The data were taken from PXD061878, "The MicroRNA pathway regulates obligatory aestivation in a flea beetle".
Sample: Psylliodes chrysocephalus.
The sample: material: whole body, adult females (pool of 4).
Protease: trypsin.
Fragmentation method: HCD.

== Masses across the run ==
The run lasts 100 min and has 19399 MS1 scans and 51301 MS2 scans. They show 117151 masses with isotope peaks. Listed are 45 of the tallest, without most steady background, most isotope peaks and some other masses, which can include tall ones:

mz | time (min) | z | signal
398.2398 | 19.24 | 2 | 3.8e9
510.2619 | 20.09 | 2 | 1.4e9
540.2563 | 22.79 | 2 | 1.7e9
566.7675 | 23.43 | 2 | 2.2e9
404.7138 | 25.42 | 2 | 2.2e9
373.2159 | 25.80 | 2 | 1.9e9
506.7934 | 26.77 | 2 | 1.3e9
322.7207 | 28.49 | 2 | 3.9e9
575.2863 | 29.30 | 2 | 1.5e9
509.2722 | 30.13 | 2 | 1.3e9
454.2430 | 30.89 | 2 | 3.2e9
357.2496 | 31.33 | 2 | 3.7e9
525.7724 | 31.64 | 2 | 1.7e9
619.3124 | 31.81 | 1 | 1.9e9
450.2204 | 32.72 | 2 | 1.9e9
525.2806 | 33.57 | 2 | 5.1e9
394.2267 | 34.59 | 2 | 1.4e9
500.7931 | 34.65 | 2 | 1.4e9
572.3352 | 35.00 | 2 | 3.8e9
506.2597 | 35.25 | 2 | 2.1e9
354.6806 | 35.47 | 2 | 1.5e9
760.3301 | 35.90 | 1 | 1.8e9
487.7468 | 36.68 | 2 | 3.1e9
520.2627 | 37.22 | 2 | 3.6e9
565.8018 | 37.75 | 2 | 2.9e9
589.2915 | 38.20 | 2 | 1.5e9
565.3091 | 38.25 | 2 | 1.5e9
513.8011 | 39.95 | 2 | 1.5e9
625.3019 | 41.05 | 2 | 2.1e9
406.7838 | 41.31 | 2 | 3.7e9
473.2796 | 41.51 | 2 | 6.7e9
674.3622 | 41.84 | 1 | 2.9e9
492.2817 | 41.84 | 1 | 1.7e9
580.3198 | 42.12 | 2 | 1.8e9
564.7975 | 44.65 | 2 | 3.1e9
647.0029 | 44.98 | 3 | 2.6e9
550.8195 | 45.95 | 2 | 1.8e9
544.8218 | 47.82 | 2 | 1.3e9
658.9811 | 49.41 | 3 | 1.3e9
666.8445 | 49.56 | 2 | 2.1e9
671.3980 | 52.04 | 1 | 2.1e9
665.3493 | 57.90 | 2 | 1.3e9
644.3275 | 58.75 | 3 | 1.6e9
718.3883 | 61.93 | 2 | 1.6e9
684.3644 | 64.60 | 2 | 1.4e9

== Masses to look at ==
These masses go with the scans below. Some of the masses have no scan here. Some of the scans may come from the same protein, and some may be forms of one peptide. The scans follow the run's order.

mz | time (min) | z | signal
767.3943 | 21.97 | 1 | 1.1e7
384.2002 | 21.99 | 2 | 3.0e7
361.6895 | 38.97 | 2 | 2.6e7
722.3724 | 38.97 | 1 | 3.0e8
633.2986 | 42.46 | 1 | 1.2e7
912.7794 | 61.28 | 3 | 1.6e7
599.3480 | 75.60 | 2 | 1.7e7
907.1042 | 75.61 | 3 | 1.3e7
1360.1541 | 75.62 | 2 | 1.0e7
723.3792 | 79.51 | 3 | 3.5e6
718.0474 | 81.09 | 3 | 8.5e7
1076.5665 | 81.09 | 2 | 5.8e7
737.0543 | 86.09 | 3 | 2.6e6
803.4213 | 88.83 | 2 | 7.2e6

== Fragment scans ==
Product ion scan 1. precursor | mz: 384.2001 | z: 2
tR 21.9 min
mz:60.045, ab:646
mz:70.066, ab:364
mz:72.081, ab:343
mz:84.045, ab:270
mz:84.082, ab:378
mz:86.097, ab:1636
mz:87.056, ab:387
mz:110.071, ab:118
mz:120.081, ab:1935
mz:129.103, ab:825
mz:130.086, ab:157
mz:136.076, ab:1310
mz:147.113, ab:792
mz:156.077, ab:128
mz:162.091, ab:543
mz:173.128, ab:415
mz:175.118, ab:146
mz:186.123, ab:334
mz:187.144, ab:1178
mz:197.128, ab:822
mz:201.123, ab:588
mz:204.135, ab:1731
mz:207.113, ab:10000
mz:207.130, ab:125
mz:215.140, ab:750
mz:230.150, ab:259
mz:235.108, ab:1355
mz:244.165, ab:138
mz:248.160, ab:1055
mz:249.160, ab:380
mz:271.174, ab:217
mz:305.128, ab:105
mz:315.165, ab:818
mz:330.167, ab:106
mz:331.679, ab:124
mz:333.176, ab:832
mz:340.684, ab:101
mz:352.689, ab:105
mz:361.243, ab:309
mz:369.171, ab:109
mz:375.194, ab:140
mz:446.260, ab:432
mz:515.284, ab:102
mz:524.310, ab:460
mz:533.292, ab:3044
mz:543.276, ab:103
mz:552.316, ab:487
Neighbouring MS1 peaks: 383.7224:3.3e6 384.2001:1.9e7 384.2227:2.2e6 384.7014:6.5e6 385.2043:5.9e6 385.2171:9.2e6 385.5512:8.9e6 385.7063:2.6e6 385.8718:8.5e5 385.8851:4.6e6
Ranking:
1. SFSLEGK, 99%
Peak labels:
- a1, 60.045
- imm E-H2O, 84.045
- imm K-NH3, 84.082
- imm L/I, 86.097
- imm F, 120.081
- y1-H2O, 129.103
- y1-NH3, 130.086
- y1, 147.113
- internal-SL-CO, 173.128
- y2-H2O, 186.123
- internal-SL, 201.123
- y2, 204.135
- a2, 207.113
- b2, 235.108
- y3-H2O, 315.165
- internal-SLE, 330.167
- y6-H2O^2, 331.679
- y3, 333.176
- y6^2, 340.684
- precursor-H2O^2, 375.194
- y4, 446.260
- y5-H2O, 515.284
- y5, 533.292

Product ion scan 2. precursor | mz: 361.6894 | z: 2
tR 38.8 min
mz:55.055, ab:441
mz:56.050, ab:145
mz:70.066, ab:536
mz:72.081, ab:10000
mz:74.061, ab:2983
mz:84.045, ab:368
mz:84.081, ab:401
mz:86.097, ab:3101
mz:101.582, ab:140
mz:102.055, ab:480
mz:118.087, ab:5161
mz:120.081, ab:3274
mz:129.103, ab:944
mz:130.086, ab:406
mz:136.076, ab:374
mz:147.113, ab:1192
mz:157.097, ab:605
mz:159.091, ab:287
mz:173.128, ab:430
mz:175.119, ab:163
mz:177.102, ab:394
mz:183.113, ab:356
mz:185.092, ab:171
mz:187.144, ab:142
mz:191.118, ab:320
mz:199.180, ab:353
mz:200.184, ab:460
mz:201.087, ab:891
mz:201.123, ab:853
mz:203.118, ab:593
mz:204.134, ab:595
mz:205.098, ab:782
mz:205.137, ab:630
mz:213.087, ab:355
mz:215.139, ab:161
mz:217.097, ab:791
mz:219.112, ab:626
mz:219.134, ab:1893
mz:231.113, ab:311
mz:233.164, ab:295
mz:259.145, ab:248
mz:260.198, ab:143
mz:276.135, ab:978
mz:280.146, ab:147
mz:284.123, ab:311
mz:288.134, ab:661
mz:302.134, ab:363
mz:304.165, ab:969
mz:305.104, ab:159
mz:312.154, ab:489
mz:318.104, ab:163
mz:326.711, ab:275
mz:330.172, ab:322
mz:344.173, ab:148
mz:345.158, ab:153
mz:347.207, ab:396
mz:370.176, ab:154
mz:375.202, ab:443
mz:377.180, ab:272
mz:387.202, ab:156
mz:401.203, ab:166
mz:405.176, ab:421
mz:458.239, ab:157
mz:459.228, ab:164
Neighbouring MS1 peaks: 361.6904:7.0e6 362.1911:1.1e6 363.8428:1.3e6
Ranking:
1. VGFAETV, 95%
Peak labels:
- imm V, 72.081
- imm T, 74.061
- imm E-H2O, 84.045
- imm E, 102.055
- y1, 118.087
- imm F, 120.081
- a2, 129.103
- b2, 157.097
- internal-GF-CO, 177.102
- internal-FA-CO, 191.118
- internal-AE, 201.087
- y2-H2O, 201.123
- internal-GF, 205.098
- internal-FA, 219.112
- y2, 219.134
- internal-GFA, 276.135
- internal-AET-H2O, 284.123
- internal-AET, 302.134
- b3, 304.165
- a4, 347.207
- b4, 375.202
- y4-H2O, 401.203
- internal-GFAE, 405.176

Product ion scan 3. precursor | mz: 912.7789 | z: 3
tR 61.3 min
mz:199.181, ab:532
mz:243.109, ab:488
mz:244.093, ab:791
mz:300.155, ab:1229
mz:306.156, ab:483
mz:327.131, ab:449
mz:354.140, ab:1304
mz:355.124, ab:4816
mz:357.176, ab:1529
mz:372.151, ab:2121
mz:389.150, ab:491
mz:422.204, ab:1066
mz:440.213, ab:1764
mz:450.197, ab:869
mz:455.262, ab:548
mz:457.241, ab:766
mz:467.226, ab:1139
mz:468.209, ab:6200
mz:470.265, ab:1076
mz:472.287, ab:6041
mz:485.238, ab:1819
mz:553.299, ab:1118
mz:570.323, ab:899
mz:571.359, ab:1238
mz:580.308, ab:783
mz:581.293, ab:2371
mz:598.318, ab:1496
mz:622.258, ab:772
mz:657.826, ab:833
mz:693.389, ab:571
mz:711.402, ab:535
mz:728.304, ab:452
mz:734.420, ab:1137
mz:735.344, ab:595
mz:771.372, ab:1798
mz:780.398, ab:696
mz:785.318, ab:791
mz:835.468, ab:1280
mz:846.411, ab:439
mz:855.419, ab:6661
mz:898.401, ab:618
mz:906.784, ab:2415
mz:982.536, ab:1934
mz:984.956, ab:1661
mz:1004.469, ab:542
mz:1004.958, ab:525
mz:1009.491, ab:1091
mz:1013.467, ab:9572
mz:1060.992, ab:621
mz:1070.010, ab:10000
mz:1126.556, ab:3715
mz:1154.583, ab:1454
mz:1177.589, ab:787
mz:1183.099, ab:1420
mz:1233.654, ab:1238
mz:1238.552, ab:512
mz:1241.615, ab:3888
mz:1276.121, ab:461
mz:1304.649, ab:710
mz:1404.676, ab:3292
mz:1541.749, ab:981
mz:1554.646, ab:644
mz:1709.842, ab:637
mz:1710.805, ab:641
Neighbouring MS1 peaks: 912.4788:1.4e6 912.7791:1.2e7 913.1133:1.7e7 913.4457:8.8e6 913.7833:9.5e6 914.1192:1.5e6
Ranking:
1. QGGELILGGSDPAHYSGDFTYVPVTR, 99%
Peak labels:
- b3, 243.109
- internal-GGE, 244.093
- internal-GEL, 300.155
- internal-PAH, 306.156
- b4-H2O, 354.140
- b4-NH3, 355.124
- internal-GGEL, 357.176
- b4, 372.151
- y4-NH3, 455.262
- a5, 457.241
- b5-H2O, 467.226
- b5-NH3, 468.209
- y4, 472.287
- b5, 485.238
- a6, 570.323
- y5, 571.359
- b6-H2O, 580.308
- b6-NH3, 581.293
- b6, 598.318
- b14-H2O^2, 657.826
- b7-H2O, 693.389
- b7, 711.402
- y6, 734.420
- y13^2, 771.372
- y7, 835.468
- y15-H2O^2, 846.411
- y15^2, 855.419
- precursor-H2O^3, 906.784
- y8, 982.536
- y18^2, 984.956
- y19-H2O^2, 1004.469
- y19-NH3^2, 1004.958
- b11-H2O, 1009.491
- y19^2, 1013.467
- y20^2, 1070.010
- y21^2, 1126.556
- y10, 1154.583
- b13-H2O, 1177.589
- y22^2, 1183.099
- y11, 1241.615
- y24^2, 1276.121
- y25^2, 1304.649
- y12, 1404.676
- y13, 1541.749
- y15, 1709.842

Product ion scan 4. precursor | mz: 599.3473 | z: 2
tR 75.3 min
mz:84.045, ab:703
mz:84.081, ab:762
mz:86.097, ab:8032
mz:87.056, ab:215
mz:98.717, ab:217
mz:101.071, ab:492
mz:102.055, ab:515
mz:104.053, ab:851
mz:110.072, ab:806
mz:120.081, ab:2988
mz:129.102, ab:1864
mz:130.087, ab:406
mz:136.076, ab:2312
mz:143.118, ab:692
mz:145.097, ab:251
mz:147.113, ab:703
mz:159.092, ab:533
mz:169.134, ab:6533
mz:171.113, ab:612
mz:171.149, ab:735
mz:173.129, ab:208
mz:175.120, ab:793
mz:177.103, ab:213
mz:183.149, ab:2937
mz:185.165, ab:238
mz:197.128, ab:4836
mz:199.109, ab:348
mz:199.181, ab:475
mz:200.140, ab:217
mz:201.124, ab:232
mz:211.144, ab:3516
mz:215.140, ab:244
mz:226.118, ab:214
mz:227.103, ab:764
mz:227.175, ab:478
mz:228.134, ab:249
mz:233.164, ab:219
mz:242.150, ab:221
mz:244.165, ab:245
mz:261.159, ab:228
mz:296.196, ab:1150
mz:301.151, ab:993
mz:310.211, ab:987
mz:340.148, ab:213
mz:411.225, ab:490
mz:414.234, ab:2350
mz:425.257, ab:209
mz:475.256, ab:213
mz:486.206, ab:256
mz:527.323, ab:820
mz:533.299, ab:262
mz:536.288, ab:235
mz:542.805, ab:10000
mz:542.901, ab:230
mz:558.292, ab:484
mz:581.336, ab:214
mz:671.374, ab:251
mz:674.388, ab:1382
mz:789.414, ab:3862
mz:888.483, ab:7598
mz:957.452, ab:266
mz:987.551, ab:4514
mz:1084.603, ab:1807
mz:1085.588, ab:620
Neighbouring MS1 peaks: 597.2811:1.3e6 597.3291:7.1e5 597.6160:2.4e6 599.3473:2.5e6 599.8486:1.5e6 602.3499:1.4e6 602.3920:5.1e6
Ranking:
1. LPVVDFILN[Ammonia-loss]GK, 70%
Peak labels:
- imm K-NH3, 84.081
- imm L/I, 86.097
- imm F, 120.081
- y1-H2O, 129.102
- y1-NH3, 130.087
- y1, 147.113
- internal-PV-CO, 169.134
- a2, 183.149
- internal-PV, 197.128
- internal-IL-CO, 199.181
- b2, 211.144
- internal-IL, 227.175
- internal-FI-CO, 233.164
- internal-FI, 261.159
- internal-PVV, 296.196
- y3, 301.151
- b3, 310.211
- internal-PVVD, 411.225
- y4, 414.234
- internal-VDFI, 475.256
- y5, 527.323
- y10^2, 542.805
- internal-PVVDF, 558.292
- b6, 671.374
- y6, 674.388
- y7, 789.414
- y8, 888.483
- y9, 987.551
- y10, 1084.603

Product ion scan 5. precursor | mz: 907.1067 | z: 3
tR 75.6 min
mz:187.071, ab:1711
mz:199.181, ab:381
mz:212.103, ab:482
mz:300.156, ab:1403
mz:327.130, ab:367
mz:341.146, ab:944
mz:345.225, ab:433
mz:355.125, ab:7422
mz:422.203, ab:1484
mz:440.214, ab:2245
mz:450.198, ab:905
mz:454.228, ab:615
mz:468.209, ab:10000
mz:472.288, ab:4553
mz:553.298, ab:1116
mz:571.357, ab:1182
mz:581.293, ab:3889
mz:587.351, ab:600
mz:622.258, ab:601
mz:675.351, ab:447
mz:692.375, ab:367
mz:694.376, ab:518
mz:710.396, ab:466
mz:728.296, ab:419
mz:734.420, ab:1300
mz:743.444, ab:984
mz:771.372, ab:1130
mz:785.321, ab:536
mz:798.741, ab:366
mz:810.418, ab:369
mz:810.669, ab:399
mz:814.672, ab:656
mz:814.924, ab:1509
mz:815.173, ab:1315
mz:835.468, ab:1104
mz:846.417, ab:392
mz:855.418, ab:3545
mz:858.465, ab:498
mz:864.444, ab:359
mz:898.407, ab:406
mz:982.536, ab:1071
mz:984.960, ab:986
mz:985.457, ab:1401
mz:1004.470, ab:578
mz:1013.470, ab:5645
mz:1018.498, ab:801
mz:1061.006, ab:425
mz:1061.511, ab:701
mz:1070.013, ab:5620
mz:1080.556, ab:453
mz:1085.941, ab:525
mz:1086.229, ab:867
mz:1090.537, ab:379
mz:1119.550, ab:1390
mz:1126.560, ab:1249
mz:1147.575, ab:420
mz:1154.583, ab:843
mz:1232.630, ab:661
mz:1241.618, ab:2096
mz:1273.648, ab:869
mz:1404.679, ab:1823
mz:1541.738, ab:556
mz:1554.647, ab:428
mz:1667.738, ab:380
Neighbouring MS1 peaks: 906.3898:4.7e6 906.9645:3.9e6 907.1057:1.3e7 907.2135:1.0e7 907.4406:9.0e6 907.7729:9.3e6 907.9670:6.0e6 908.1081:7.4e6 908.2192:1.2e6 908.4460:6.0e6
Relative to scan 3, this peptide measures about 17.02 Da lighter. The peaks in common include that scan's y12, y13, y13^2, y15^2, y18^2, y19^2, y20^2 and y21^2. Moved by the same mass: that scan's b6 to 581.293, b7 to 694.376.
Ranking:
1. [Gln->pyro-Glu]-QGGELILGGSDPAHYSGDFTYVPVTR, 99%
Peak labels:
- internal-GE, 187.071
- internal-GEL, 300.156
- a4, 327.130
- b4, 355.125
- a5, 440.214
- b5-H2O, 450.198
- b5, 468.209
- y4, 472.288
- a6, 553.298
- y5, 571.357
- b6, 581.293
- b7, 694.376
- y6, 734.420
- y13^2, 771.372
- y7, 835.468
- y15-H2O^2, 846.417
- y15^2, 855.418
- y8, 982.536
- y18^2, 984.960
- y18^2 M+1, 985.457
- y19-H2O^2, 1004.470
- y19^2, 1013.470
- y20-H2O^2, 1061.006
- y20-H2O^2 M+1, 1061.511
- y20^2, 1070.013
- y21^2, 1126.560
- y10, 1154.583
- y11, 1241.618
- y12, 1404.679
- y13, 1541.738

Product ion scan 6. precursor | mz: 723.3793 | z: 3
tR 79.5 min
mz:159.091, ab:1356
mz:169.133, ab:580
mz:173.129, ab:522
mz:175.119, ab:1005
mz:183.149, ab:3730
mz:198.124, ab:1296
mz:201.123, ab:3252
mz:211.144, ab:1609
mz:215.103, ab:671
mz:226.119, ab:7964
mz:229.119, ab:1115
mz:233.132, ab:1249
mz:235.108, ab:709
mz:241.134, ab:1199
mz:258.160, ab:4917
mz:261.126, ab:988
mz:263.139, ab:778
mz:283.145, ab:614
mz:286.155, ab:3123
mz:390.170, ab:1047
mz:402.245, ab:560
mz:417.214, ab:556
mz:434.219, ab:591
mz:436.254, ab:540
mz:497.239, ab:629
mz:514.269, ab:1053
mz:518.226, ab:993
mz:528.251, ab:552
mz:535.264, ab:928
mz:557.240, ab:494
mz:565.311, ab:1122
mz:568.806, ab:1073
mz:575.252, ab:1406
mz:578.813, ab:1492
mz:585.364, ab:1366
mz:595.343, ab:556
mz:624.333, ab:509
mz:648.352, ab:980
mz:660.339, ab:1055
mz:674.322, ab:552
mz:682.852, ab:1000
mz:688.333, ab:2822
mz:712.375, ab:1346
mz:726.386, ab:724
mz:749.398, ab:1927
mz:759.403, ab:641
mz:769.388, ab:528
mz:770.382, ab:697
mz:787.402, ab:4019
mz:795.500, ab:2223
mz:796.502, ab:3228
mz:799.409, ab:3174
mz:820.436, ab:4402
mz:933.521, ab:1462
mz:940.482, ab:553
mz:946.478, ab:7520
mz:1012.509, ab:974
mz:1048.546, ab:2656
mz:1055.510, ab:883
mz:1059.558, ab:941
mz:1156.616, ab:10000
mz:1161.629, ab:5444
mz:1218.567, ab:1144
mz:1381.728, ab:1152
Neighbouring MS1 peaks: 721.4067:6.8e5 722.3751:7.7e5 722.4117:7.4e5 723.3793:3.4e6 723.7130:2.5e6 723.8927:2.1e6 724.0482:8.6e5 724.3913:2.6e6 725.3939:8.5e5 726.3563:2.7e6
Ranking:
1. M[Oxidation]IEQGLVPQPIFSFYLNR, 99%
Peak labels:
- y1, 175.119
- a2, 233.132
- b2, 261.126
- b3, 390.170
- y3, 402.245
- internal-PQPI, 436.254
- b4, 518.226
- b5-H2O, 557.240
- y4, 565.311
- b5, 575.252
- y9^2, 578.813
- b6-CH4SO, 624.333
- a6, 660.339
- y11-NH3^2, 682.852
- b6, 688.333
- y5, 712.375
- a7, 759.403
- b7-H2O, 769.388
- b7-NH3, 770.382
- b7, 787.402
- y6, 799.409
- y7, 946.478
- b9, 1012.509
- y8, 1059.558
- y9, 1156.616
- y11, 1381.728
Looks chimeric with: WVLDIATLTGAMR (2+), giving b2 286.155, y4 434.219, b4 514.269, y5 535.264, y6 648.352, y7 749.398, y8 820.436, y9 933.521, y10 1048.546, y11 1161.629

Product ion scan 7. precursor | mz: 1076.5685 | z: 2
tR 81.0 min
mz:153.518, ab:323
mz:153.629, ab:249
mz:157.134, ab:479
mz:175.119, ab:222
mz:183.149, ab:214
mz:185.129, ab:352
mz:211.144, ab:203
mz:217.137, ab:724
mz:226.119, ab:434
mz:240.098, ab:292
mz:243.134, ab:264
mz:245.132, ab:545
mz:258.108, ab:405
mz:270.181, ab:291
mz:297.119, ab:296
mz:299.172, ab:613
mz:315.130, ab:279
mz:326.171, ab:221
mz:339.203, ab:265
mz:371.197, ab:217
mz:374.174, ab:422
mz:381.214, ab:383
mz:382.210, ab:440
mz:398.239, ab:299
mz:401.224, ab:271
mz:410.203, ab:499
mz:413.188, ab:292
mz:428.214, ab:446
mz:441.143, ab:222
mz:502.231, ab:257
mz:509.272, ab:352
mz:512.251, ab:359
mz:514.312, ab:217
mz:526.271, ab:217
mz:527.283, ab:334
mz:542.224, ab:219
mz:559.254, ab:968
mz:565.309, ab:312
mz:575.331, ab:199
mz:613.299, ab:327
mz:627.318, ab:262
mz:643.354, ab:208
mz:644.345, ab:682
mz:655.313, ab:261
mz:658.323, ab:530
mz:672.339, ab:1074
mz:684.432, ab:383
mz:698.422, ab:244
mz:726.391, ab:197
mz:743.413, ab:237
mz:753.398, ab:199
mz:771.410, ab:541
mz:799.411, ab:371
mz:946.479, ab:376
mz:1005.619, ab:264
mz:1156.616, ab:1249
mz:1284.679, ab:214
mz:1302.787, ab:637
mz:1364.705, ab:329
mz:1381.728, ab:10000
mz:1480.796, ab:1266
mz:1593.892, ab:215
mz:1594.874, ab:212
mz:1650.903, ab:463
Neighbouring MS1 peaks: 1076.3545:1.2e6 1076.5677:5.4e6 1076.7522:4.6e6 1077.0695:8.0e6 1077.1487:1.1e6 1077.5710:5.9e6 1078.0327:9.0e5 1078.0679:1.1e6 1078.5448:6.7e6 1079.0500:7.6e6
Compared with scan 6, the neutral mass is about 15.99 Da lighter. Shared peaks include that scan's y1, y4, y6, y7, y9 and y11. Moved by the same mass: scan 6's b2 to 245.132, b3 to 374.174, b4 to 502.231, b5 to 559.254, b6 to 672.339.
Ranking:
1. MIEQGLVPQPIFSFYLNR, 99%
Peak labels:
- y1, 175.119
- internal-PI-CO, 183.149
- internal-PI, 211.144
- a2, 217.137
- internal-PQ, 226.119
- internal-EQ-H2O, 240.098
- internal-IE, 243.134
- b2, 245.132
- internal-EQ, 258.108
- internal-GLV, 270.181
- internal-EQG-H2O, 297.119
- internal-QGL, 299.172
- internal-EQG, 315.130
- internal-QPI, 339.203
- b3, 374.174
- internal-QGLV, 398.239
- internal-IEQG, 428.214
- b4, 502.231
- b5-NH3, 542.224
- b5, 559.254
- y4, 565.309
- a6, 644.345
- b6-NH3, 655.313
- b6, 672.339
- a7, 743.413
- b7-H2O, 753.398
- b7, 771.410
- y6, 799.411
- y7, 946.479
- y9, 1156.616
- y10, 1284.679
- y11-NH3, 1364.705
- y11, 1381.728
- y12, 1480.796
- y13, 1593.892
- y14, 1650.903

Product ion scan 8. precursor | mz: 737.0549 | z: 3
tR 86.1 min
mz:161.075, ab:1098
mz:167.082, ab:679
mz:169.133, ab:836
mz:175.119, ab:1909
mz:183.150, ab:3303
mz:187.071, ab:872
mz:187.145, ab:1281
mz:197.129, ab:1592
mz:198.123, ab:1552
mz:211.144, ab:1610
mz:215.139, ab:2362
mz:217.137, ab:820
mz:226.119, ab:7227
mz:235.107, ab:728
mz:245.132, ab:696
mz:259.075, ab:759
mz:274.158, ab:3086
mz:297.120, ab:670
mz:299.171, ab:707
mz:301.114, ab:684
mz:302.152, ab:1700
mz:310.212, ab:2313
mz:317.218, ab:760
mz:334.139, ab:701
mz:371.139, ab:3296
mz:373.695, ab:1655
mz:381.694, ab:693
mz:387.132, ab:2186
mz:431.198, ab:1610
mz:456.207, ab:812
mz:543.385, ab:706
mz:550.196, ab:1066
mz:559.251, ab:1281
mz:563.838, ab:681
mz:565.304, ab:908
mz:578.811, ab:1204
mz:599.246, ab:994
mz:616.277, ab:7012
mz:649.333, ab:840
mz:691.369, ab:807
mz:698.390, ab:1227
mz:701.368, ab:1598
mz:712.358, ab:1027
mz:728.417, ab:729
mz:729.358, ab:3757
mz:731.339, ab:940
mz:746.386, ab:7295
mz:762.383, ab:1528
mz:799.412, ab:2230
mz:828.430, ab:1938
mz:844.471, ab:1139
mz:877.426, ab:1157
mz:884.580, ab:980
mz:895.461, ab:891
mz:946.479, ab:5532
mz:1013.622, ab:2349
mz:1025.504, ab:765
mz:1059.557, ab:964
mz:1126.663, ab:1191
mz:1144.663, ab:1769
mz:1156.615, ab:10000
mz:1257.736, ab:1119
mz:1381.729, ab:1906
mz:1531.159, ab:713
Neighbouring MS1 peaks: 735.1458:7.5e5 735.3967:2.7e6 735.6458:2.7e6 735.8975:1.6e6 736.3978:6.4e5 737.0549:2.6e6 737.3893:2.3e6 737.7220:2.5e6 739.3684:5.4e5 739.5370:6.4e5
Against scan 7, this peptide measures about 57.02 Da heavier. Recurring here: that scan's y1, y4, y6, y7, y9 and y11. Moved by the same mass: scan 7's b2 to 302.152, b3 to 431.198, b4 to 559.251, b5 to 616.277, b6 to 729.358.
Ranking:
1. [Carbamidomethyl]-MIEQGLVPQPIFSFYLNR, 75%
Peak labels:
- a1, 161.075
- internal-VP-CO, 169.133
- y1, 175.119
- internal-PI-CO, 183.150
- internal-VP, 197.129
- internal-PQ-CO, 198.123
- internal-PI, 211.144
- internal-PQ, 226.119
- internal-FS, 235.107
- a2, 274.158
- internal-QGL, 299.171
- b2, 302.152
- internal-LVP, 310.212
- b3, 431.198
- b4, 559.251
- y4, 565.304
- y9^2, 578.811
- b5-NH3, 599.246
- b5, 616.277
- y11^2, 691.369
- a6, 701.368
- b6, 729.358
- y6, 799.412
- b7, 828.430
- y7, 946.479
- y8, 1059.557
- y9, 1156.615
- y11, 1381.729

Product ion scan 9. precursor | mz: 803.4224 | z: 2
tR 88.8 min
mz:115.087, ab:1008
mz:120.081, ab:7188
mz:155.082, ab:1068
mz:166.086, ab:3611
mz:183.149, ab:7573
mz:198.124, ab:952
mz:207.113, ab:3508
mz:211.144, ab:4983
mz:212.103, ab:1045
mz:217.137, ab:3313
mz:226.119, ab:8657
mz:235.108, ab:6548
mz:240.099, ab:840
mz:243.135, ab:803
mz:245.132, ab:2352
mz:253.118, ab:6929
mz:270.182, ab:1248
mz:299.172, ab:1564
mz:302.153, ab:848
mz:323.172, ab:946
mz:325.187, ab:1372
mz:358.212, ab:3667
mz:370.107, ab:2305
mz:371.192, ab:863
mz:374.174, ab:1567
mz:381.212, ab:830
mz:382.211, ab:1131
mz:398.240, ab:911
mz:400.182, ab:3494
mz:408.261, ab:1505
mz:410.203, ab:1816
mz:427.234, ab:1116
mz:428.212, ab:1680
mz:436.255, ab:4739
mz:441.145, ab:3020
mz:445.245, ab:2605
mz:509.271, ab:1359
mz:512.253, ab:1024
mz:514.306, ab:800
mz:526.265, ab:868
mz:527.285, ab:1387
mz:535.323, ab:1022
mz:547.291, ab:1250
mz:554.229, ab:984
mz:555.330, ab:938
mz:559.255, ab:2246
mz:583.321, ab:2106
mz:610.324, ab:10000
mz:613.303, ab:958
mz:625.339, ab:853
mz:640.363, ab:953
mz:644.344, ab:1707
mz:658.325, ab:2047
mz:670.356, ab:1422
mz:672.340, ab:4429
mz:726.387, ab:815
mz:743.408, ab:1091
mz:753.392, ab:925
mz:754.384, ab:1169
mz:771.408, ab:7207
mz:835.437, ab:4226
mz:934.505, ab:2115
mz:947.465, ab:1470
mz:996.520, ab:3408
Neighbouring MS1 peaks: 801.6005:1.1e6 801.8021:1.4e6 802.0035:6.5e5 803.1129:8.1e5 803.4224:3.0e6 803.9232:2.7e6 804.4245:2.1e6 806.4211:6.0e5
Against scan 7, this peptide measures about 546.29 Da lighter. Shared peaks include scan 7's b2, b3, b5, b6 and b7. Moved by the same mass: scan 7's y6 to 253.118 (y2 here), y9 to 610.324 (y5 here), y11 to 835.437 (y7 here), y12 to 934.505 (y8 here).
Ranking:
1. MIEQGLVPQPIFSF, 99%
Peak labels:
- imm F, 120.081
- y1, 166.086
- internal-PI-CO, 183.149
- internal-PQ-CO, 198.124
- internal-PI, 211.144
- a2, 217.137
- internal-PQ, 226.119
- y2-H2O, 235.108
- internal-IE, 243.135
- b2, 245.132
- y2, 253.118
- internal-GLV, 270.182
- internal-QGL, 299.172
- internal-PQP, 323.172
- internal-VPQ, 325.187
- internal-PIF, 358.212
- internal-IEQ, 371.192
- b3, 374.174
- internal-QGLV, 398.240
- internal-IEQG, 428.212
- internal-PQPI, 436.255
- internal-PIFS, 445.245
- b5, 559.255
- internal-PQPIF, 583.321
- y5, 610.324
- a6, 644.344
- internal-PQPIFS, 670.356
- b6, 672.340
- a7, 743.408
- b7-H2O, 753.392
- b7-NH3, 754.384
- b7, 771.408
- y7, 835.437
- y8, 934.505
- b9, 996.520

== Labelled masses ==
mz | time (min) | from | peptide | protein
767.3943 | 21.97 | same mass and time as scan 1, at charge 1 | SFSLEGK | Peptidase A1 domain-containing protein (A0A9P0CCU8)
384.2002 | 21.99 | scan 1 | SFSLEGK | Peptidase A1 domain-containing protein (A0A9P0CCU8)
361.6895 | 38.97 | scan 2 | VGFAETV | Peptidase A1 domain-containing protein (A0A9P0CCU8)
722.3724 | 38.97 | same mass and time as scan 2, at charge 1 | VGFAETV | Peptidase A1 domain-containing protein (A0A9P0CCU8)
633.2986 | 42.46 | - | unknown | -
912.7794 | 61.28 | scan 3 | QGGELILGGSDPAHYSGDFTYVPVTR | Peptidase A1 domain-containing protein (A0A9P0CCU8)
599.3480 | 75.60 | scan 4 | LPVVDFILN[Ammonia-loss]GK (uncertain) | Peptidase A1 domain-containing protein (A0A9P0CCU8), if the peptide is right
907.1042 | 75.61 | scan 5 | [Gln->pyro-Glu]-QGGELILGGSDPAHYSGDFTYVPVTR | Peptidase A1 domain-containing protein (A0A9P0CCU8)
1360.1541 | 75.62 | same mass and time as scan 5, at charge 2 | [Gln->pyro-Glu]-QGGELILGGSDPAHYSGDFTYVPVTR | Peptidase A1 domain-containing protein (A0A9P0CCU8)
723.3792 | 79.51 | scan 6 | M[Oxidation]IEQGLVPQPIFSFYLNR | Peptidase A1 domain-containing protein (A0A9P0CCU8)
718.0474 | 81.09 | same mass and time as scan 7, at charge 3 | MIEQGLVPQPIFSFYLNR | Peptidase A1 domain-containing protein (A0A9P0CCU8)
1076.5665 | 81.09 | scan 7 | MIEQGLVPQPIFSFYLNR | Peptidase A1 domain-containing protein (A0A9P0CCU8)
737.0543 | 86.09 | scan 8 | [Carbamidomethyl]-MIEQGLVPQPIFSFYLNR (uncertain) | Peptidase A1 domain-containing protein (A0A9P0CCU8), if the peptide is right
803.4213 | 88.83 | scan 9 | MIEQGLVPQPIFSF | Peptidase A1 domain-containing protein (A0A9P0CCU8)

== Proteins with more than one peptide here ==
- Scans 1, 2, 3, 5, 6, 7 and 9: 5 peptides of Peptidase A1 domain-containing protein (PSYICH_LOCUS2317, A0A9P0CCU8). These scans cover residues 194-211, 217-242, 321-327 and 379-385 of its 385 residues. Scans 4 and 8 may belong here too.